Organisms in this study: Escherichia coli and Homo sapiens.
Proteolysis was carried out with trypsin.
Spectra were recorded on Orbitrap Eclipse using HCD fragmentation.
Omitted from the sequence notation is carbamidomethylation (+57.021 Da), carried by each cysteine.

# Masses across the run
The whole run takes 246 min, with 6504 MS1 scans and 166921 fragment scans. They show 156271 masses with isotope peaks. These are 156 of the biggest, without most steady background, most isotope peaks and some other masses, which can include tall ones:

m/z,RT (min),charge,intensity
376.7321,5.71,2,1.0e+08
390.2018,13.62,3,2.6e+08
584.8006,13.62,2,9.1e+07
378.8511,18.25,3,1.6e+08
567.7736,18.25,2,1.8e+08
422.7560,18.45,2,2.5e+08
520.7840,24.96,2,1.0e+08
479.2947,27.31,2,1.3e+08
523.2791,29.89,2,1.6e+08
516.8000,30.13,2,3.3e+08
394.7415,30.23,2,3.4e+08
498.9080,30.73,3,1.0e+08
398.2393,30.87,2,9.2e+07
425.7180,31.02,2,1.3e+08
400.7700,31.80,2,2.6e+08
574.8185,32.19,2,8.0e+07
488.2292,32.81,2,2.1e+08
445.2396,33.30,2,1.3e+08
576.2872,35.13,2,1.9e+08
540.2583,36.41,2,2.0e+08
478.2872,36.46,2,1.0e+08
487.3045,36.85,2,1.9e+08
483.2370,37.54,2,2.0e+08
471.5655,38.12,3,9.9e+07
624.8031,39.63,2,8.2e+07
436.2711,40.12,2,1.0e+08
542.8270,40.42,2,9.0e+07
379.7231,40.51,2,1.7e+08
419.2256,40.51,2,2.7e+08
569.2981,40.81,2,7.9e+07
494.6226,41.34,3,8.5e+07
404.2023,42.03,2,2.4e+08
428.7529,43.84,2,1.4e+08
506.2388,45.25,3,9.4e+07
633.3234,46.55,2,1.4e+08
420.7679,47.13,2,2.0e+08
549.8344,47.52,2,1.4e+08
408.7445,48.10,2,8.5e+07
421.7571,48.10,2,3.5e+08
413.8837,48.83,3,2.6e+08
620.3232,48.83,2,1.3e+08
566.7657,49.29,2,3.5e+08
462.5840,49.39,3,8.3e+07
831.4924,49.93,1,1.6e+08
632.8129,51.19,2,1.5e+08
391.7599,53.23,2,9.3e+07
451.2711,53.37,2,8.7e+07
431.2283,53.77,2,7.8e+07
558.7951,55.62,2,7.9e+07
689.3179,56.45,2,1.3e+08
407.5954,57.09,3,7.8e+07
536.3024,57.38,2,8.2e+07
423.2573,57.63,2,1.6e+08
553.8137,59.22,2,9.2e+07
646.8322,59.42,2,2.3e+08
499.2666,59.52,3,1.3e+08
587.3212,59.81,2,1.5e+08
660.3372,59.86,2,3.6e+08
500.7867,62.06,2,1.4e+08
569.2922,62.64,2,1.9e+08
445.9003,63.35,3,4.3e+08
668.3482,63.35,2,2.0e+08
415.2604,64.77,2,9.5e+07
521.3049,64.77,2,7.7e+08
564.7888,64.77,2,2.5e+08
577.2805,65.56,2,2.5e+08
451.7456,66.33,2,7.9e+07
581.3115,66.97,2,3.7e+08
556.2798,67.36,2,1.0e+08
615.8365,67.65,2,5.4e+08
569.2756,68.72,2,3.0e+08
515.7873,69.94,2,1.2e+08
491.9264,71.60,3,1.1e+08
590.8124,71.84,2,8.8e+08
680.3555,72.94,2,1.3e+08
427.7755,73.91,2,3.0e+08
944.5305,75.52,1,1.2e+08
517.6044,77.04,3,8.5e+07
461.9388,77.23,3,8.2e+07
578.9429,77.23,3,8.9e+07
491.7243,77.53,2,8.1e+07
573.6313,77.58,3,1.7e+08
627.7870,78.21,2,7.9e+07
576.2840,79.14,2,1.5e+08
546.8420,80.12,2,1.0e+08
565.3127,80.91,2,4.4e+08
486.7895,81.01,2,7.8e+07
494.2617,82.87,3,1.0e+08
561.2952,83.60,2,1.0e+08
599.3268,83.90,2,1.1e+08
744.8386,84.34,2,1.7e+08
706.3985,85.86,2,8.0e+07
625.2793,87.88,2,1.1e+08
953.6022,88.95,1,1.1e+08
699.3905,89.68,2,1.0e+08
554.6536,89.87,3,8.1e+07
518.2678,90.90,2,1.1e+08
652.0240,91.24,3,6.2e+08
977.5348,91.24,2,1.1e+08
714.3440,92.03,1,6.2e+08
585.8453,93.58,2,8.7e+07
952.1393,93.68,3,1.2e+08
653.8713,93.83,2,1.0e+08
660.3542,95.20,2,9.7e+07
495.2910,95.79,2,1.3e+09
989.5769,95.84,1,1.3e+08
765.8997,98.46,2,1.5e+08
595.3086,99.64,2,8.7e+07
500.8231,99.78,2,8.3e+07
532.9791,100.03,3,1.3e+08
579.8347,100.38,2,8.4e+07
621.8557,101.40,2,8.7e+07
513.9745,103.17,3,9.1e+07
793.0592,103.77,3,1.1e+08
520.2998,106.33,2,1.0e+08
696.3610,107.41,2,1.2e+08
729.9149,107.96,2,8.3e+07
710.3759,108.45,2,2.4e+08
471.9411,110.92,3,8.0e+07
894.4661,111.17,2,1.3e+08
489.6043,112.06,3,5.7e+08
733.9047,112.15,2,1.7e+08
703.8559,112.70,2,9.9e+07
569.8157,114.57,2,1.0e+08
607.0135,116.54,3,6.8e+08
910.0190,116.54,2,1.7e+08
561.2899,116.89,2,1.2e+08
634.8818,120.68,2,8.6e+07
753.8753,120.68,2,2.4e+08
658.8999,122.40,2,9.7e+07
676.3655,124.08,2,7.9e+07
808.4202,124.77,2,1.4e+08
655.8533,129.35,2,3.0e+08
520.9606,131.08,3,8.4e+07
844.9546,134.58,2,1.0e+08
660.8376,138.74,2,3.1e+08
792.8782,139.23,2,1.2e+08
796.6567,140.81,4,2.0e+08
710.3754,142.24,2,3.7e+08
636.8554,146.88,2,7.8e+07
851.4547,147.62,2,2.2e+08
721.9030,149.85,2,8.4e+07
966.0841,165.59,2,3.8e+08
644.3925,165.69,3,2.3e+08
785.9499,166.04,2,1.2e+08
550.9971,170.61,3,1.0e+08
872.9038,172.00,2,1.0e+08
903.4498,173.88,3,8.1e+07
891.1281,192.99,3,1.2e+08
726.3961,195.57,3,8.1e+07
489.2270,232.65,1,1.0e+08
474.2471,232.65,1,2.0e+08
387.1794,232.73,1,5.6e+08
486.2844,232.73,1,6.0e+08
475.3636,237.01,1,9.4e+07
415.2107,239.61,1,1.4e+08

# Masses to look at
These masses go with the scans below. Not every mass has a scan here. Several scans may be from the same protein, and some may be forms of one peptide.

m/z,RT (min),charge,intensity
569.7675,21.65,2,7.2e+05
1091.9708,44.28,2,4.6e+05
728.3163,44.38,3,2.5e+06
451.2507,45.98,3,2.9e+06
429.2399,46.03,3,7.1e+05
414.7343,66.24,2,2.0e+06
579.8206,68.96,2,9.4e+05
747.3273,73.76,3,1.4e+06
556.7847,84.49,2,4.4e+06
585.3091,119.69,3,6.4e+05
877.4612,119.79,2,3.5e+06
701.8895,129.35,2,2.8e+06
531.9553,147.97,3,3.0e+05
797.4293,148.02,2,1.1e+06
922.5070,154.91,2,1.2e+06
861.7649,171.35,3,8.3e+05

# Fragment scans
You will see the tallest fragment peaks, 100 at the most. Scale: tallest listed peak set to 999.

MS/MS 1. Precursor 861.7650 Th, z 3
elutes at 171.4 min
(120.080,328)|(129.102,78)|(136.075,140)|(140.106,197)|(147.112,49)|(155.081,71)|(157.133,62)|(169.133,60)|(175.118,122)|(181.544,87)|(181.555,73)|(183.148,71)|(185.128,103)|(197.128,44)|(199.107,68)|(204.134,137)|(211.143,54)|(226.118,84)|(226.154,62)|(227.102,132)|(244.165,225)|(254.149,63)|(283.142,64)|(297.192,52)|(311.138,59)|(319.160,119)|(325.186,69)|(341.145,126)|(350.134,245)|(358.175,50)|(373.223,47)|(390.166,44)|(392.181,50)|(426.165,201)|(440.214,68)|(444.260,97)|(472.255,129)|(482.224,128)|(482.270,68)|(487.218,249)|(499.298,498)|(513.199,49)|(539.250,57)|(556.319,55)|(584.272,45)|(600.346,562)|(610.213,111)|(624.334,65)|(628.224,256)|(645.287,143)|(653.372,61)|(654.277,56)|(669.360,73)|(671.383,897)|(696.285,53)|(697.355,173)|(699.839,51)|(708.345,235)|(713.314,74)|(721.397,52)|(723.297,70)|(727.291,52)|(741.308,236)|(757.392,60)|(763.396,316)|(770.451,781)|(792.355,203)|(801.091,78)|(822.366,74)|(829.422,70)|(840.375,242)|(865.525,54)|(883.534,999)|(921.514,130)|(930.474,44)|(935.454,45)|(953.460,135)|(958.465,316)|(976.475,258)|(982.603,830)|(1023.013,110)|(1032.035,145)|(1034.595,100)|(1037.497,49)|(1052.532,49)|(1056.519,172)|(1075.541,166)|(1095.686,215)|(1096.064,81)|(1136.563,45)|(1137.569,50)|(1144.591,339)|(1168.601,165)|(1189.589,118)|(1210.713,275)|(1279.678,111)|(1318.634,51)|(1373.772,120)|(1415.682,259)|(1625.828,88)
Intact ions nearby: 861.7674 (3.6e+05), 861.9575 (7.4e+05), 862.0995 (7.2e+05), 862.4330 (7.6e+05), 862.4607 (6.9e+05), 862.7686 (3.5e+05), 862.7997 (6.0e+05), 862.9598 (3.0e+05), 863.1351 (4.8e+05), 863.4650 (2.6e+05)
Sequence: GPVFAPPYEPLPENVK(prop)FYYDGK
Reliability: 0.90
From: DNA topoisomerase 1 (TOP1, P11387)
Labelled peaks: {"147.112": "y1", "204.134": "y2", "319.160": "y3", "482.224": "y4", "645.287": "y5", "792.355": "y6", "976.475": "y7", "1075.541": "y8", "1189.589": "y9", "1318.634": "y10", "1415.682": "y11", "708.345": "y11^2", "1625.828": "y13", "1056.519": "y17^2", "155.081": "b2", "254.149": "b3", "472.255": "b5", "829.422": "b8", "958.465": "b9", "1168.601": "b11", "129.102": "y1-H2O", "226.154": "a3", "444.260": "a5", "930.474": "a9", "341.145": "int. PEN", "358.175": "int. PPY", "390.166": "int. PYE", "440.214": "int. PENV", "487.218": "int. PPYE", "584.272": "int. PPYEP", "624.334": "int. PENVK(prop)", "697.355": "int. PPYEPL", "120.080": "imm F", "136.075": "imm Y"}

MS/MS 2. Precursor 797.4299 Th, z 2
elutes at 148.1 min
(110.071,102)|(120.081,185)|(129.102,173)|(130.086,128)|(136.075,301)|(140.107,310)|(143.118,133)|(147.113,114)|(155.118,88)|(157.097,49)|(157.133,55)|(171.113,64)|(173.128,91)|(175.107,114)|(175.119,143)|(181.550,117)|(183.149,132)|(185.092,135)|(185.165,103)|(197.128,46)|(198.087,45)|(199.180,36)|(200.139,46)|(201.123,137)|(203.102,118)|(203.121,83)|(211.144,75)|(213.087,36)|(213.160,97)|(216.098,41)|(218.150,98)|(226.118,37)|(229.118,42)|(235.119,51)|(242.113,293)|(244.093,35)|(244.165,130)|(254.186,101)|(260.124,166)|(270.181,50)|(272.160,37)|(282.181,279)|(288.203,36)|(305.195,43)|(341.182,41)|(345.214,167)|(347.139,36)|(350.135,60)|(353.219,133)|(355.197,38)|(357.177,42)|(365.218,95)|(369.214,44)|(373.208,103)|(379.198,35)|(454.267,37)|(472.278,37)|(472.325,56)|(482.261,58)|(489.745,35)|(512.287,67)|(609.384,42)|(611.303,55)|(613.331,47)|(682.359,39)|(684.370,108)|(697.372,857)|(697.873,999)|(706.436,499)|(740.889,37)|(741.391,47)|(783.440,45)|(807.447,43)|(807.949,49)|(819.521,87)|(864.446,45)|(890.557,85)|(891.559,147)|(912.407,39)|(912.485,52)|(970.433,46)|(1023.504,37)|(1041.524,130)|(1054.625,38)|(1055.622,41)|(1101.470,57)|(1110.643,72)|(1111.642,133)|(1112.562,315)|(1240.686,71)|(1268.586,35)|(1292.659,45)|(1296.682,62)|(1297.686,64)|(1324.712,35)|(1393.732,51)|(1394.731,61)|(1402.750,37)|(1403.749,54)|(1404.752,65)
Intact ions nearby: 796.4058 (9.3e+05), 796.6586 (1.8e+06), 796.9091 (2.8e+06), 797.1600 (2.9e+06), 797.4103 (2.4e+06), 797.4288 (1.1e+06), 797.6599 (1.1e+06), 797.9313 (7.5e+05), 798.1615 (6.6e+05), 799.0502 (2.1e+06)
Sequence: LSPK(prop)AEEVATFFAK
Reliability: 0.90
From: DNA topoisomerase 1 (TOP1, P11387)
Labelled peaks: {"147.113": "y1", "218.150": "y2", "365.218": "y3", "512.287": "y4", "613.331": "y5", "684.370": "y6", "783.440": "y7", "912.485": "y8", "1041.524": "y9", "1112.562": "y10", "1296.682": "y11", "1393.732": "y12", "697.372": "y12^2", "740.889": "y13^2", "201.123": "b2", "129.102": "y1-H2O", "130.086": "y1-NH3", "200.139": "y2-H2O", "1023.504": "y9-H2O", "482.261": "b9-H2O^2", "173.128": "a2", "270.181": "a3", "272.160": "int. VAT", "353.219": "int. PK(prop)A", "369.214": "int. SPK(prop)", "611.303": "int. PK(prop)AEE", "120.081": "imm F", "697.873": "y12^2 M+1", "741.391": "y13^2 M+1", "1297.686": "y11 M+1", "1394.731": "y12 M+1"}

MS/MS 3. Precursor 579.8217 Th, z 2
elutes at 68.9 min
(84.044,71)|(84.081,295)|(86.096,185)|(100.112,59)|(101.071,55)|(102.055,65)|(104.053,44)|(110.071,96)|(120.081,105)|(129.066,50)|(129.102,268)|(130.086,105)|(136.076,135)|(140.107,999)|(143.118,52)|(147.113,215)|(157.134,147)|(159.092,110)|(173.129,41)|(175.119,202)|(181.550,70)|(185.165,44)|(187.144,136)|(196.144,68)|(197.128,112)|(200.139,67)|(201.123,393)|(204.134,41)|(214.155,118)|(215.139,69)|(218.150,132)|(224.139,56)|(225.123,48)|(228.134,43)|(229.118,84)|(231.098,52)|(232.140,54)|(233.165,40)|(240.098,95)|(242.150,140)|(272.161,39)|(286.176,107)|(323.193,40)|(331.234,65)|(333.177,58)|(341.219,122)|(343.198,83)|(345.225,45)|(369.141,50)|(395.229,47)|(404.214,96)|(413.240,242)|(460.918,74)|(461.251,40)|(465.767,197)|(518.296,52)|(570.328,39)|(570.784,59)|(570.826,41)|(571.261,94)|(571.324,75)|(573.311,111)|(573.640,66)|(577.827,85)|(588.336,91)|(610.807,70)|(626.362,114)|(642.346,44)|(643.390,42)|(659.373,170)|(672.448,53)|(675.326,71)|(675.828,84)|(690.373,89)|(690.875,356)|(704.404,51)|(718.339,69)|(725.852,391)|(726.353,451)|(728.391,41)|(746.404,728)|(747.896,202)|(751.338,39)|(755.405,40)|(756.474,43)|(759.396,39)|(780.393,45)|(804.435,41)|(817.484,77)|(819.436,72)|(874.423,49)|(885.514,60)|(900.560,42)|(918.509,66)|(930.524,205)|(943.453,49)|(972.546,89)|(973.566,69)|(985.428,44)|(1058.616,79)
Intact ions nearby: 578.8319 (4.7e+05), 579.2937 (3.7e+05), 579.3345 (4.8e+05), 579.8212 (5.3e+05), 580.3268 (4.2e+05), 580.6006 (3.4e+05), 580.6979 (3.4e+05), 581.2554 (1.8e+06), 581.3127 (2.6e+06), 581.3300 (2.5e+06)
Sequence: DLK(prop)SAK(prop)ADAK
Reliability: 0.90
From: DNA topoisomerase 1 (TOP1, P11387)
Labelled peaks: {"147.113": "y1", "218.150": "y2", "333.177": "y3", "404.214": "y4", "588.336": "y5", "659.373": "y6", "746.404": "y7", "930.524": "y8", "465.767": "y8^2", "229.118": "b2", "413.240": "b3", "129.102": "y1-H2O", "130.086": "y1-NH3", "200.139": "y2-H2O", "570.328": "y5-H2O", "642.346": "y6-NH3", "728.391": "y7-H2O", "395.229": "b3-H2O", "201.123": "a2", "343.198": "int. K(prop)SA", "84.081": "imm K-NH3", "86.096": "imm L/I"}

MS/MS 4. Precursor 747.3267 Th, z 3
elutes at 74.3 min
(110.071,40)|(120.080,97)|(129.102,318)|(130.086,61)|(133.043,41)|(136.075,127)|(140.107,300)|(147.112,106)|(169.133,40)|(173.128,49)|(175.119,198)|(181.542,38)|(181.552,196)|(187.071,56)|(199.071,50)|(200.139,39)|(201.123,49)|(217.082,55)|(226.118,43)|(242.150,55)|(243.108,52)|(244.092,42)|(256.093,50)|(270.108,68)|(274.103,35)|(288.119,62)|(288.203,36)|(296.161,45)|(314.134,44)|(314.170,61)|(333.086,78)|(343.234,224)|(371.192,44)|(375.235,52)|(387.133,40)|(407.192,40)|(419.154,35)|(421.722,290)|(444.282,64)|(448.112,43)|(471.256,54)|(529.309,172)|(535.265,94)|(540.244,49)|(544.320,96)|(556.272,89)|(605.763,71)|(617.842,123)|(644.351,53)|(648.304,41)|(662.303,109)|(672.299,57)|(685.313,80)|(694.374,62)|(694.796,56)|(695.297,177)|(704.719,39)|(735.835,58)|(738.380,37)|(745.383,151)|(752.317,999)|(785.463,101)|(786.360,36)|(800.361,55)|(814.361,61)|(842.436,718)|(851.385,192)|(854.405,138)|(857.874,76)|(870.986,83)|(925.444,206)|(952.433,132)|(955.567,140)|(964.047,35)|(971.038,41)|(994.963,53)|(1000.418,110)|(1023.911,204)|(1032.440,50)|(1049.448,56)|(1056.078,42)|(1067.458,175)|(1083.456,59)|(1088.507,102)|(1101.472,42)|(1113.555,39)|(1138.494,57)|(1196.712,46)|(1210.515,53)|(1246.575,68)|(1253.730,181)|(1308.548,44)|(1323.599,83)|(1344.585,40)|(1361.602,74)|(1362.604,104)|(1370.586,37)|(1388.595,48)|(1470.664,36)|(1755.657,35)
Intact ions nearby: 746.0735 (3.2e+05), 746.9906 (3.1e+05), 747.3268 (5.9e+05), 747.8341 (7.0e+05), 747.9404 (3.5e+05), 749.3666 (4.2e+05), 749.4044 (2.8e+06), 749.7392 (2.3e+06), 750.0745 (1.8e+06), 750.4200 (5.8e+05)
Sequence: AGNEK(prop)EEGETADTVGCCSLR selected as M+1
Reliability: 0.90
From: DNA topoisomerase 1 (TOP1, P11387)
Labelled peaks: {"175.119": "y1", "288.203": "y2", "375.235": "y3", "535.265": "y4", "695.297": "y5", "752.317": "y6", "851.385": "y7", "952.433": "y8", "1067.458": "y9", "1138.494": "y10", "243.108": "b3", "556.272": "b5", "685.313": "b6", "814.361": "b7", "1000.418": "b9", "1101.472": "b10", "1388.595": "b13", "694.796": "b13^2", "1049.448": "y9-H2O", "1083.456": "b10-H2O", "1023.911": "b19-H2O^2", "786.360": "a7", "270.108": "int. GET-H2O", "288.119": "int. GET", "133.043": "imm C(cam)"}

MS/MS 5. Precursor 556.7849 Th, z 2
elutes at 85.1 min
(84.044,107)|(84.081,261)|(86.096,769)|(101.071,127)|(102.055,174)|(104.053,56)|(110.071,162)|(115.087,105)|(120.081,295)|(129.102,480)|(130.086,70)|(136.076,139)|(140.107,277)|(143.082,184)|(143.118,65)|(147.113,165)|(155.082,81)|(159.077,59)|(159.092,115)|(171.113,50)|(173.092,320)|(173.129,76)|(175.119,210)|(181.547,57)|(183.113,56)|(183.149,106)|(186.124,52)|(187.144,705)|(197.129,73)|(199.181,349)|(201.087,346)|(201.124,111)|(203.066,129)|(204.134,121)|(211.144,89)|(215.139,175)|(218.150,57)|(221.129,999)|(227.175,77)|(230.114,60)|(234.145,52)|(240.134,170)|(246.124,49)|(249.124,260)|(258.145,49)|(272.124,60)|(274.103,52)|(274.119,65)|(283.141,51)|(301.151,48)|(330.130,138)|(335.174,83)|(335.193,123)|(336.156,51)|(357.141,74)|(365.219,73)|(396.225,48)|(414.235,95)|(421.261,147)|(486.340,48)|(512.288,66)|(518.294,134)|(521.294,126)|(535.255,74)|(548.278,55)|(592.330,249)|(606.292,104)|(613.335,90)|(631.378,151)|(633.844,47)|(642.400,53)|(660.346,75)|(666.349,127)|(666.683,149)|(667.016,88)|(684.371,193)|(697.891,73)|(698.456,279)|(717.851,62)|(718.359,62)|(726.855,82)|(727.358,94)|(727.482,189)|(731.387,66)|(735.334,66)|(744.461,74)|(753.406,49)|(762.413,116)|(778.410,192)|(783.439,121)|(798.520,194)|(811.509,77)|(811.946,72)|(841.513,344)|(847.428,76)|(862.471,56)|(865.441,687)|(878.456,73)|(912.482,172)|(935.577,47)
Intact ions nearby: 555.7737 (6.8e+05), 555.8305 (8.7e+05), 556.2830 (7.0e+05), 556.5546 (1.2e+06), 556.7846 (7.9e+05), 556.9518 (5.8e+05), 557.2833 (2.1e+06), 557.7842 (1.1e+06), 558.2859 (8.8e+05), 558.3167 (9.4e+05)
Compared with scan 2, this peptide measures about 481.29 Da lighter. The peaks in common include scan 2's y1, y2, y3, y4, y5, y6, y7 and y8.
Sequence: AEEVATFFAK
Reliability: 0.99
From: DNA topoisomerase 1 (TOP1, P11387)
Labelled peaks: {"147.113": "y1", "218.150": "y2", "365.219": "y3", "512.288": "y4", "613.335": "y5", "684.371": "y6", "783.439": "y7", "912.482": "y8", "201.087": "b2", "330.130": "b3", "129.102": "y1-H2O", "130.086": "y1-NH3", "201.124": "y2-NH3", "173.092": "a2", "84.044": "imm E-H2O", "84.081": "imm K-NH3", "102.055": "imm E", "120.081": "imm F"}
Another precursor seems to contribute: TFSWASVTSK, 2+, precursor 557.28. Ions: y2 234.145, b2 249.124, y3 335.193, b3 336.156, y5 521.294, y6 592.330, y7 778.410, y8 865.441

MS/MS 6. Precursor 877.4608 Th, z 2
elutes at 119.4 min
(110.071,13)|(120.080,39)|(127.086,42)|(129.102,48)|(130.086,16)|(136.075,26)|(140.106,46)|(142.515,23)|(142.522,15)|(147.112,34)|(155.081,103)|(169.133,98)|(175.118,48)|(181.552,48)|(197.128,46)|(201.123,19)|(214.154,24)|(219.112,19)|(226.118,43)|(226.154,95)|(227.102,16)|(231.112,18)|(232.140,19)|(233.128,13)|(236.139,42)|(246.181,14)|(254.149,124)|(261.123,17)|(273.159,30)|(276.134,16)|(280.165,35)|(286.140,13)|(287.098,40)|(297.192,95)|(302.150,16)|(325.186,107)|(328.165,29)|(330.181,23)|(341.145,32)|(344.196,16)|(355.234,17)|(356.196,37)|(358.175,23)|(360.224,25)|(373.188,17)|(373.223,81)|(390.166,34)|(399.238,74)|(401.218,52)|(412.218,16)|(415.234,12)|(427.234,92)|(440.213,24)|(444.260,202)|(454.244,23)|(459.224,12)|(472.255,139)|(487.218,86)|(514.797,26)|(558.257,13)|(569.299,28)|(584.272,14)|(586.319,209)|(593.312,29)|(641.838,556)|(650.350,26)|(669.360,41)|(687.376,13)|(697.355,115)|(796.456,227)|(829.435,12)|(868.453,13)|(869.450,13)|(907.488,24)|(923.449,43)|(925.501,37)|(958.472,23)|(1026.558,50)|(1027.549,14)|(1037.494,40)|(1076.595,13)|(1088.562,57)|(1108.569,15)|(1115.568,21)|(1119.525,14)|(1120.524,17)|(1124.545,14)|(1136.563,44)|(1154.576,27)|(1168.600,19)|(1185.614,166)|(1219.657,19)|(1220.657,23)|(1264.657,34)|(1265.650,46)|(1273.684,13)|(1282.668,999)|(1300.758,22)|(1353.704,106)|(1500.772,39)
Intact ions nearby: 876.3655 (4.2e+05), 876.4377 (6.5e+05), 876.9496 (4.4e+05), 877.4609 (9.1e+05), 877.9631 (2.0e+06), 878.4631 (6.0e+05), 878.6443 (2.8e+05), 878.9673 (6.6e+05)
Relative to scan 1, the neutral mass is about 829.37 Da lighter. The peaks in common include scan 1's b2, b3, b5, b9, b11 and y1. Moved by the same mass, divided by the ion's charge: scan 1's y8 to 246.181 (y2 here), y9 to 360.224 (y3 here), y11 to 586.319 (y5 here), y13 to 796.456 (y7 here), y17^2 to 641.838 (y11^2 here).
Sequence: GPVFAPPYEPLPENVK
Reliability: 0.99
From: DNA topoisomerase 1 (TOP1, P11387)
Labelled peaks: {"147.112": "y1", "246.181": "y2", "360.224": "y3", "586.319": "y5", "796.456": "y7", "925.501": "y8", "1088.562": "y9", "1185.614": "y10", "593.312": "y10^2", "1282.668": "y11", "641.838": "y11^2", "1353.704": "y12", "1500.772": "y13", "155.081": "b2", "254.149": "b3", "401.218": "b4", "472.255": "b5", "958.472": "b9", "1168.600": "b11", "1265.650": "b12", "129.102": "y1-H2O", "130.086": "y1-NH3", "907.488": "y8-H2O", "1264.657": "y11-H2O", "236.139": "b3-H2O", "454.244": "b5-H2O", "127.086": "a2", "226.154": "a3", "373.223": "a4", "444.260": "a5", "868.453": "prec-H2O^2", "169.133": "int. PV-CO", "197.128": "int. PV", "219.112": "int. FA", "227.102": "int. EP", "233.128": "int. PY-CO", "261.123": "int. PY", "341.145": "int. PEN", "344.196": "int. PVF", "358.175": "int. PPY", "390.166": "int. PYE", "415.234": "int. PVFA", "440.213": "int. PENV", "487.218": "int. PPYE", "584.272": "int. PPYEP", "650.350": "int. PLPENV", "697.355": "int. PPYEPL", "120.080": "imm F", "136.075": "imm Y"}

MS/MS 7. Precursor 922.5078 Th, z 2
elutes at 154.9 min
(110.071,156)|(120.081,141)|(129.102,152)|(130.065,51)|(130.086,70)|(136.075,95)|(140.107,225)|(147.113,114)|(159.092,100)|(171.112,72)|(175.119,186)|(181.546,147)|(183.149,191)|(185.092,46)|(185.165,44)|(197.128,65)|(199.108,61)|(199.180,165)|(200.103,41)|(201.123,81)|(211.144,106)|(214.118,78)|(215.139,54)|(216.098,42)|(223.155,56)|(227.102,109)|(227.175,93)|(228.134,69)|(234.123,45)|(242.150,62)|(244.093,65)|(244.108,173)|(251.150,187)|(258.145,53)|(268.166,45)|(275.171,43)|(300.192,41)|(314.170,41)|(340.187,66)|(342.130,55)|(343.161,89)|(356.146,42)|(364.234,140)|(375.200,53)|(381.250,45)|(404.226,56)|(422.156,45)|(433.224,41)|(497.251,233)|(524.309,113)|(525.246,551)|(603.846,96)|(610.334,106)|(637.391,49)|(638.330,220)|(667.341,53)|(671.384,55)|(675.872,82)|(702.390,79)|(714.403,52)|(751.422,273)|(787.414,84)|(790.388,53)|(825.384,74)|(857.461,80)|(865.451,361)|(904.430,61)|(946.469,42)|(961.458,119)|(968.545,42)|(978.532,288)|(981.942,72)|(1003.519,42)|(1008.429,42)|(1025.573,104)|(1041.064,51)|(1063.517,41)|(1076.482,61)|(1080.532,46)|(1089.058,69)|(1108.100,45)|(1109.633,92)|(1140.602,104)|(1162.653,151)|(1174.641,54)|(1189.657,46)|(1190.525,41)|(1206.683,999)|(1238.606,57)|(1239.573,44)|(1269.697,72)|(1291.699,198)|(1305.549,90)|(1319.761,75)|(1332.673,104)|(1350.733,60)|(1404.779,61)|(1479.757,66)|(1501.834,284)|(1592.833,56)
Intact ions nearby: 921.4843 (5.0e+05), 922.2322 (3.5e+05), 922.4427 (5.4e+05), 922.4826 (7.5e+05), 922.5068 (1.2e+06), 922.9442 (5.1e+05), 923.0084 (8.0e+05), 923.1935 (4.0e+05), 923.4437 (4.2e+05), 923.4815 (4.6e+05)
Sequence: WGVPIEK(prop)IYNK(prop)TQR
Reliability: 0.90
From: DNA topoisomerase 1 (TOP1, P11387)
Labelled peaks: {"175.119": "y1", "404.226": "y3", "702.390": "y5", "865.451": "y6", "978.532": "y7", "1162.653": "y8", "1291.699": "y9", "1404.779": "y10", "1501.834": "y11", "751.422": "y11^2", "244.108": "b2", "340.187": "int. PIE", "524.309": "int. PIEK(prop)", "637.391": "int. PIEK(prop)I", "136.075": "imm Y", "159.092": "imm W"}

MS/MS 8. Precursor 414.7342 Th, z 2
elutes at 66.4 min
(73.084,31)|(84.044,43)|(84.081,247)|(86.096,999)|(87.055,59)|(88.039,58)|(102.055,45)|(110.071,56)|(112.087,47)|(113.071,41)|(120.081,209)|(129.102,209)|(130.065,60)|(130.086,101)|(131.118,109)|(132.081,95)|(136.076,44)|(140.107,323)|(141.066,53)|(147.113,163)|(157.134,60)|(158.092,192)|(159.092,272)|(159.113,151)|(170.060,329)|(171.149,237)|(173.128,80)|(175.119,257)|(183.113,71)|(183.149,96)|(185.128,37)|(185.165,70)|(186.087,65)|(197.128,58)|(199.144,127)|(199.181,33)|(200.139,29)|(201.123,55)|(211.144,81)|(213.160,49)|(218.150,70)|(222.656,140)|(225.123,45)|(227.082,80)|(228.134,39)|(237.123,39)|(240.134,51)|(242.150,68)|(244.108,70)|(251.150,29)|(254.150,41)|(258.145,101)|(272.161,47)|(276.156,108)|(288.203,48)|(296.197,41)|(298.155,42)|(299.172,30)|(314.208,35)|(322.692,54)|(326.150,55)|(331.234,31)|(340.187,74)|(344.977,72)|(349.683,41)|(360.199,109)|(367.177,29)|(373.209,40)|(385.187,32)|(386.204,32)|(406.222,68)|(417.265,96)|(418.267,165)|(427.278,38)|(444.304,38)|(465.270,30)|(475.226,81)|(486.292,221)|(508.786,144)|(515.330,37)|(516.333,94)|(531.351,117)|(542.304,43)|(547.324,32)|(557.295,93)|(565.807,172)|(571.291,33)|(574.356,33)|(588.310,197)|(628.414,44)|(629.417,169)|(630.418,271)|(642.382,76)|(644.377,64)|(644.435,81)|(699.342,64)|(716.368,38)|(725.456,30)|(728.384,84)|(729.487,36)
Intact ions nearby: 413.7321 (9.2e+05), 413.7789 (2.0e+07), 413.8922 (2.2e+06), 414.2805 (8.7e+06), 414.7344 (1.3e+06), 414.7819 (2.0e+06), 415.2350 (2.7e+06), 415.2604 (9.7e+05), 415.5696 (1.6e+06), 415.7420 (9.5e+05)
Against scan 7, the neutral mass is about 1015.55 Da lighter. Recurring here: scan 7's b2. Shifted by that mass: that scan's y9 to 276.156 (y2 here), y11 to 486.292 (y4 here).
Sequence: WGVPIEK
Reliability: 0.98
From: DNA topoisomerase 1 (TOP1, P11387)
Labelled peaks: {"147.113": "y1", "276.156": "y2", "486.292": "y4", "642.382": "y6", "244.108": "b2", "129.102": "y1-H2O", "130.086": "y1-NH3", "258.145": "y2-H2O", "406.222": "prec-NH3^2", "254.150": "int. GVP", "340.187": "int. PIE", "84.044": "imm E-H2O", "84.081": "imm K-NH3", "86.096": "imm L/I", "102.055": "imm E", "159.092": "imm W"}
Another precursor seems to contribute: NALLSLAK, 2+, precursor 415.26. Ions: b2 186.087, y2 218.150, b3 299.172, y3 331.234, y4 418.267, y5 531.351, y6 644.435

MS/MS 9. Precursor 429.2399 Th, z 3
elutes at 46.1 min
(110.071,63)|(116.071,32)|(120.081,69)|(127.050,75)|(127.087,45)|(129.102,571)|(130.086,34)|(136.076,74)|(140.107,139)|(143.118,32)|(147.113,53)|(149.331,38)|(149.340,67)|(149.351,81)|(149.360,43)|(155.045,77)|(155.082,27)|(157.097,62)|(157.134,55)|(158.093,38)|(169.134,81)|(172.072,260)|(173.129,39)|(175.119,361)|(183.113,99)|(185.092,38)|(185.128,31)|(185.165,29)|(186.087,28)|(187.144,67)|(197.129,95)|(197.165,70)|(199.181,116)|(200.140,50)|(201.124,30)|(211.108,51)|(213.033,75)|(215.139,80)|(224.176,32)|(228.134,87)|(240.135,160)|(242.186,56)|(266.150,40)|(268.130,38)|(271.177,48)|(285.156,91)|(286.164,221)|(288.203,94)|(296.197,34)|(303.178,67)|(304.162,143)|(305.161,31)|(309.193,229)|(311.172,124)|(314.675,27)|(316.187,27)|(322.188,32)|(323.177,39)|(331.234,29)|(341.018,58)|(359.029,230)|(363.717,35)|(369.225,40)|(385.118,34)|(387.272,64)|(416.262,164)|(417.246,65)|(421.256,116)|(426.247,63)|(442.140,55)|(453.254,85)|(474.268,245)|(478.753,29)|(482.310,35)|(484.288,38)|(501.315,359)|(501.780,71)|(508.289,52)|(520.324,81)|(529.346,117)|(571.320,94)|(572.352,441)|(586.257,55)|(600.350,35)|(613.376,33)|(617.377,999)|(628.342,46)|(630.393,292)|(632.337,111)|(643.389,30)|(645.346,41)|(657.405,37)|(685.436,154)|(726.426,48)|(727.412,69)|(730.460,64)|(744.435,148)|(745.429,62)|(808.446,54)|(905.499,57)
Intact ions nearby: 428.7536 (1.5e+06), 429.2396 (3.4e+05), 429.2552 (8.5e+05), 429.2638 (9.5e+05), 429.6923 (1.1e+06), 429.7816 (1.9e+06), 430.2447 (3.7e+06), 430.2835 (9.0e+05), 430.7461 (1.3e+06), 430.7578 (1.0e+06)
Sequence: VPSPPPGHK(prop)WK
Reliability: 0.40
From: DNA topoisomerase 1 (TOP1, P11387), if the peptide is right
Labelled peaks: {"147.113": "y1", "808.446": "y6", "905.499": "y7", "453.254": "y7^2", "501.780": "y8^2", "197.129": "b2", "632.337": "b7", "129.102": "y1-H2O", "130.086": "y1-NH3", "266.150": "b3-H2O", "169.134": "a2", "110.071": "imm H"}

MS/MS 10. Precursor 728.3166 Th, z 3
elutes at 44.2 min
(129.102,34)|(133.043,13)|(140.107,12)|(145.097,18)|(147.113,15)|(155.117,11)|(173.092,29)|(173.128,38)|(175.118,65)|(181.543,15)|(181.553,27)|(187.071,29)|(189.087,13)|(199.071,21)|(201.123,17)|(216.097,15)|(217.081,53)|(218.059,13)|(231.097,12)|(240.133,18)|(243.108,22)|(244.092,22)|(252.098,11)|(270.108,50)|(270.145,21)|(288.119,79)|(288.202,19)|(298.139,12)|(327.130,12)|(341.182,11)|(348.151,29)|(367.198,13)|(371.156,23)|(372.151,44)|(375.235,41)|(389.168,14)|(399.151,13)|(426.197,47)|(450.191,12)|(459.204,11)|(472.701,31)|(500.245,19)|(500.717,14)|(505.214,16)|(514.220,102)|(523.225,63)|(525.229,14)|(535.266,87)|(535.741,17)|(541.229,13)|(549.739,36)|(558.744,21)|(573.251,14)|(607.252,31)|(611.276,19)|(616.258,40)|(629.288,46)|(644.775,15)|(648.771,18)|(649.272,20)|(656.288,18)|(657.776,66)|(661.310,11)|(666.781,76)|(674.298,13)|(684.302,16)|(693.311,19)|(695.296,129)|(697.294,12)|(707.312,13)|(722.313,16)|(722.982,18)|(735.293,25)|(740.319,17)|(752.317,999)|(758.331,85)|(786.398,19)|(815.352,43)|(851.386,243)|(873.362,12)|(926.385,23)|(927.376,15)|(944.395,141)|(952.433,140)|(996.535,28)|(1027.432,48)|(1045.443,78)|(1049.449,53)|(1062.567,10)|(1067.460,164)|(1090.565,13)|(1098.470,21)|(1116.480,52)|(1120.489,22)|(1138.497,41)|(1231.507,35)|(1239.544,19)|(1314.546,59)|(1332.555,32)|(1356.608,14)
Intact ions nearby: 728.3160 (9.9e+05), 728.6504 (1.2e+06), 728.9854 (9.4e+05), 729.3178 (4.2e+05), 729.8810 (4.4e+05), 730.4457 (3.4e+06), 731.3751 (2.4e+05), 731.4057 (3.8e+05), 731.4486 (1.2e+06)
Sequence: AGNEKEEGETADTVGCCSLR
Reliability: 0.99
From: DNA topoisomerase 1 (TOP1, P11387)
Labelled peaks: {"175.118": "y1", "288.202": "y2", "375.235": "y3", "535.266": "y4", "695.296": "y5", "348.151": "y5^2", "752.317": "y6", "851.386": "y7", "426.197": "y7^2", "952.433": "y8", "1067.460": "y9", "1138.497": "y10", "1239.544": "y11", "243.108": "b3", "372.151": "b4", "500.245": "b5", "629.288": "b6", "758.331": "b7", "815.352": "b8", "944.395": "b9", "472.701": "b9^2", "1045.443": "b10", "523.225": "b10^2", "1116.480": "b11", "558.744": "b11^2", "1231.507": "b12", "616.258": "b12^2", "1332.555": "b13", "666.781": "b13^2", "735.293": "y6-NH3", "1049.449": "y9-H2O", "525.229": "y9-H2O^2", "1120.489": "y10-H2O", "611.276": "b6-H2O", "740.319": "b7-H2O", "371.156": "b7-NH3^2", "926.385": "b9-H2O", "927.376": "b9-NH3", "1027.432": "b10-H2O", "514.220": "b10-H2O^2", "1098.470": "b11-H2O", "549.739": "b11-H2O^2", "607.252": "b12-H2O^2", "1314.546": "b13-H2O", "657.776": "b13-H2O^2", "707.312": "b14-H2O^2", "722.313": "prec-H2O^3", "145.097": "int. TA-CO", "173.092": "int. TA", "173.128": "int. TV-CO", "187.071": "int. EG", "189.087": "int. DT-CO", "199.071": "int. DT-H2O", "201.123": "int. TV", "216.097": "int. NE-CO", "217.081": "int. DT", "218.059": "int. GC", "231.097": "int. ET", "244.092": "int. NE", "270.108": "int. GET-H2O", "288.119": "int. GET", "389.168": "int. TADT", "133.043": "imm C(cam)"}

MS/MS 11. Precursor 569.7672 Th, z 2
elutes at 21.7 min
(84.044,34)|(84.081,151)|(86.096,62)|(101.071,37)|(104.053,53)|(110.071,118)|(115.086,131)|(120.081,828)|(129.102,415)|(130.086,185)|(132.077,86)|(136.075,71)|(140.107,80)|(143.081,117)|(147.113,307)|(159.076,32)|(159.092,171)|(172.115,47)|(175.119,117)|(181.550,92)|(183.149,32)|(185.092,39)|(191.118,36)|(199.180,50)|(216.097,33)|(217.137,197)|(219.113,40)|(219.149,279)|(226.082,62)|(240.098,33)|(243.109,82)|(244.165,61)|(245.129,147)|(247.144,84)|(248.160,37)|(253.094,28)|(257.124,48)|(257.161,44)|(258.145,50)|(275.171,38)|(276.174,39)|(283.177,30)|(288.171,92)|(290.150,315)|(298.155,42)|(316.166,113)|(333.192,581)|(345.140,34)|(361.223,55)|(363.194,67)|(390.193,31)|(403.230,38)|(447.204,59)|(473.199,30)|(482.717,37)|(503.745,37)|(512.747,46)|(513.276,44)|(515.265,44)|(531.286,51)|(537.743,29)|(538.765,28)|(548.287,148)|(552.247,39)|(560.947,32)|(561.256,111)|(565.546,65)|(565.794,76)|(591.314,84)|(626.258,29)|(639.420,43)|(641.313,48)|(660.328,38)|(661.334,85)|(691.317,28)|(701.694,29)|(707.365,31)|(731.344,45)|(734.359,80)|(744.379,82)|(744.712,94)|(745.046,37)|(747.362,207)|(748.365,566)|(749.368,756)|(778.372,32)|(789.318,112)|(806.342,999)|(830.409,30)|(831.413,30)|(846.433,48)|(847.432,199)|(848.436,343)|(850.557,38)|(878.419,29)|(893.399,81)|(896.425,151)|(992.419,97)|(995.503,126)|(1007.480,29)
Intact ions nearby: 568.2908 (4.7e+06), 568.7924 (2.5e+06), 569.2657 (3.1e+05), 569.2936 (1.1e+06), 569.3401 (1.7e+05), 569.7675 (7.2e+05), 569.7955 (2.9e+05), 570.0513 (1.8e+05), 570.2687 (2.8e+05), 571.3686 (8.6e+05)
Sequence: NQYREDWK
Reliability: 0.99
From: DNA topoisomerase 1 (TOP1, P11387)
Labelled peaks: {"147.113": "y1", "333.192": "y2", "896.425": "y6", "512.747": "y7^2", "243.109": "b2", "691.317": "b5", "806.342": "b6", "992.419": "b7", "129.102": "y1-H2O", "130.086": "y1-NH3", "316.166": "y2-NH3", "878.419": "y6-H2O", "503.745": "y7-H2O^2", "226.082": "b2-NH3", "789.318": "b6-NH3", "561.256": "prec-NH3^2", "84.044": "imm E-H2O", "84.081": "imm K-NH3", "101.071": "imm Q", "136.075": "imm Y", "159.092": "imm W"}
Another precursor seems to contribute: AAFVSEQQQK, 2+, precursor 568.29. Ions: b2 143.081, y2 275.171, b3 290.150, y3 403.230, y4 531.286, y5 660.328, y6 747.362, y7 846.433

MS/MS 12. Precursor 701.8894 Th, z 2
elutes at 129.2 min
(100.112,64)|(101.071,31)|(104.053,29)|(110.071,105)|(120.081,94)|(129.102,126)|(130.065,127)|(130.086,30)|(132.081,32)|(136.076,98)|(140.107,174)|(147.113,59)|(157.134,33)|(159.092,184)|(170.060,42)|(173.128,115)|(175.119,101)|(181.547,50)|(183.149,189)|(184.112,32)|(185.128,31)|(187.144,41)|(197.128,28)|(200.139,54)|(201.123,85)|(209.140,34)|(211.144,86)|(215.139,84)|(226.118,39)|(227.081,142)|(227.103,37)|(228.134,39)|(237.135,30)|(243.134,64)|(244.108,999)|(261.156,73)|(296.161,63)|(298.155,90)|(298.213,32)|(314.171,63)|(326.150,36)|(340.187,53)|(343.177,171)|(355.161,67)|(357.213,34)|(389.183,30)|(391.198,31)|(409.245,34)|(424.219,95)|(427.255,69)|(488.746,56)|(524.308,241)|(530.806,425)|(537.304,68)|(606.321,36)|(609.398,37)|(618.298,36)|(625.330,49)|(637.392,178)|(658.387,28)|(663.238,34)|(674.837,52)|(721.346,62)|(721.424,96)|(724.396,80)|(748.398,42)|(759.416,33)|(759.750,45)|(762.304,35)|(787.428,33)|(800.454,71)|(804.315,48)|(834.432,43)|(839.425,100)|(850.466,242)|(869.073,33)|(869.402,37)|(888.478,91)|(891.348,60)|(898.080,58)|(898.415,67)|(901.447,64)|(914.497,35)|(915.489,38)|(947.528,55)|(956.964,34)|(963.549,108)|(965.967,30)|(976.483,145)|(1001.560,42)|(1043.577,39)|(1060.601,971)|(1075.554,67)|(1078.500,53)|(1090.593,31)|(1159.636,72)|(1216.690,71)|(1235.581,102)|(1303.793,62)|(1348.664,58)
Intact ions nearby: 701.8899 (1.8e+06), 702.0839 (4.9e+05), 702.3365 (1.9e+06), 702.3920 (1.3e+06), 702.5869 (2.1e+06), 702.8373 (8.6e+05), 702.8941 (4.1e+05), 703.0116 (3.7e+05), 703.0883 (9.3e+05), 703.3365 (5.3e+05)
Compared with scan 7, the neutral mass is about 441.24 Da lighter. The peaks in common include scan 7's b2. Shifted by that mass: that scan's y5 to 261.156 (y2 here), y6 to 424.219 (y3 here), y7 to 537.304 (y4 here), y8 to 721.424 (y5 here), y9 to 850.466 (y6 here).
Sequence: WGVPIEK(prop)IYNK
Reliability: 0.90
From: DNA topoisomerase 1 (TOP1, P11387)
Labelled peaks: {"147.113": "y1", "261.156": "y2", "424.219": "y3", "537.304": "y4", "721.424": "y5", "850.466": "y6", "963.549": "y7", "1060.601": "y8", "530.806": "y8^2", "1216.690": "y10", "244.108": "b2", "343.177": "b3", "129.102": "y1-H2O", "130.086": "y1-NH3", "1043.577": "y8-NH3", "183.149": "int. PI-CO", "197.128": "int. VP", "211.144": "int. PI", "215.139": "int. IE-CO", "243.134": "int. IE", "296.161": "int. EK(prop)-H2O", "298.213": "int. K(prop)I", "314.171": "int. EK(prop)", "340.187": "int. PIE", "391.198": "int. IYN", "409.245": "int. IEK(prop)-H2O", "427.255": "int. IEK(prop)", "524.308": "int. PIEK(prop)", "637.392": "int. PIEK(prop)I", "800.454": "int. PIEK(prop)IY", "136.076": "imm Y", "159.092": "imm W"}

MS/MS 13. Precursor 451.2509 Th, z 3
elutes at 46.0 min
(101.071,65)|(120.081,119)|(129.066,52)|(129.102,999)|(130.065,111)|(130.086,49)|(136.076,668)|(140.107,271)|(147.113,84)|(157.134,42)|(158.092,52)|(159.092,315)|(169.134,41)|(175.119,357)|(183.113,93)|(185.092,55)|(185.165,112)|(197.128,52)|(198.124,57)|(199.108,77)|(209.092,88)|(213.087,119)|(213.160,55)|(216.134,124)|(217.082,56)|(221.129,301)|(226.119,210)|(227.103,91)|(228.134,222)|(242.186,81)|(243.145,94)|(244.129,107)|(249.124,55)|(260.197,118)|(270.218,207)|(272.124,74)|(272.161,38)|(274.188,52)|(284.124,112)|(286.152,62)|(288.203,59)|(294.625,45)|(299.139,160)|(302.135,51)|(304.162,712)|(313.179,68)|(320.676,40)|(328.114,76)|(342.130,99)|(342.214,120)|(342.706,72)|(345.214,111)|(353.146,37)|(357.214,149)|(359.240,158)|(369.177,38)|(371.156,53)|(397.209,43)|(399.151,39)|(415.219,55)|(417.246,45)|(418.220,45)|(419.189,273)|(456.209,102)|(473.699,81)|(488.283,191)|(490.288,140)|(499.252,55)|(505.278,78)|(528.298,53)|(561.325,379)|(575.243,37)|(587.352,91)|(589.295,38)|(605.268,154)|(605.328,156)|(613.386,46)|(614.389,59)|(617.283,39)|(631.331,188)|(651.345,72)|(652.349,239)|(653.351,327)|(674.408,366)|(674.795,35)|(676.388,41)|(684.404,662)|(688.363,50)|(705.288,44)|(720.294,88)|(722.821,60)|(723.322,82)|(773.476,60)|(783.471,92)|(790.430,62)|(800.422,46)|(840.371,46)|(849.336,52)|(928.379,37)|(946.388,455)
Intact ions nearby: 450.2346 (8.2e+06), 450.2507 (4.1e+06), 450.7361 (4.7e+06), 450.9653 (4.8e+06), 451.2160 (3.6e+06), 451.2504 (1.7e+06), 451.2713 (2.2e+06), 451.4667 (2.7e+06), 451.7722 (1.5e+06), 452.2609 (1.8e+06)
Sequence: YYNKVPVEK(prop)R
Reliability: 0.90
From: DNA topoisomerase 1 (TOP1, P11387)
Labelled peaks: {"175.119": "y1", "359.240": "y2", "488.283": "y3", "587.352": "y4", "684.404": "y5", "342.706": "y5^2", "783.471": "y6", "158.092": "y1-NH3", "342.214": "y2-NH3", "299.139": "a2", "136.076": "imm Y"}

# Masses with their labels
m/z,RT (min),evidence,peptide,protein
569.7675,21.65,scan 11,NQYREDWK,TOP1
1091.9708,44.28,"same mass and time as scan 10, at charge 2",AGNEKEEGETADTVGCCSLR,TOP1
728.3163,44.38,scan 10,AGNEKEEGETADTVGCCSLR,TOP1
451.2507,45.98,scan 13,YYNKVPVEK(prop)R,TOP1
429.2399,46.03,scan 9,VPSPPPGHK(prop)WK (only a guess),"TOP1, if the peptide is right"
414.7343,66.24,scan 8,WGVPIEK,TOP1
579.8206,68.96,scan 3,DLK(prop)SAK(prop)ADAK,TOP1
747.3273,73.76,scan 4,AGNEK(prop)EEGETADTVGCCSLR selected as M+1,TOP1
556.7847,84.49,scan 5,AEEVATFFAK,TOP1
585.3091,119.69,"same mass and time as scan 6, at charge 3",GPVFAPPYEPLPENVK,TOP1
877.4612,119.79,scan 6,GPVFAPPYEPLPENVK,TOP1
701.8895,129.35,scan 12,WGVPIEK(prop)IYNK,TOP1
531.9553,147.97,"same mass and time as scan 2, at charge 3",LSPK(prop)AEEVATFFAK,TOP1
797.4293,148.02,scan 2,LSPK(prop)AEEVATFFAK,TOP1
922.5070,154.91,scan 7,WGVPIEK(prop)IYNK(prop)TQR,TOP1
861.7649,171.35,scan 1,GPVFAPPYEPLPENVK(prop)FYYDGK,TOP1

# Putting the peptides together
- Scans 1, 2, 3, 4, 5, 6, 7, 8, 10, 11, 12 and 13: 11 peptides of DNA topoisomerase 1 (TOP1, P11387). These scans cover residues 224-245, 249-262, 459-466, 489-508, 537-546, 664-673 and 736-749 of its 765 residues. Scan 9 may belong here too.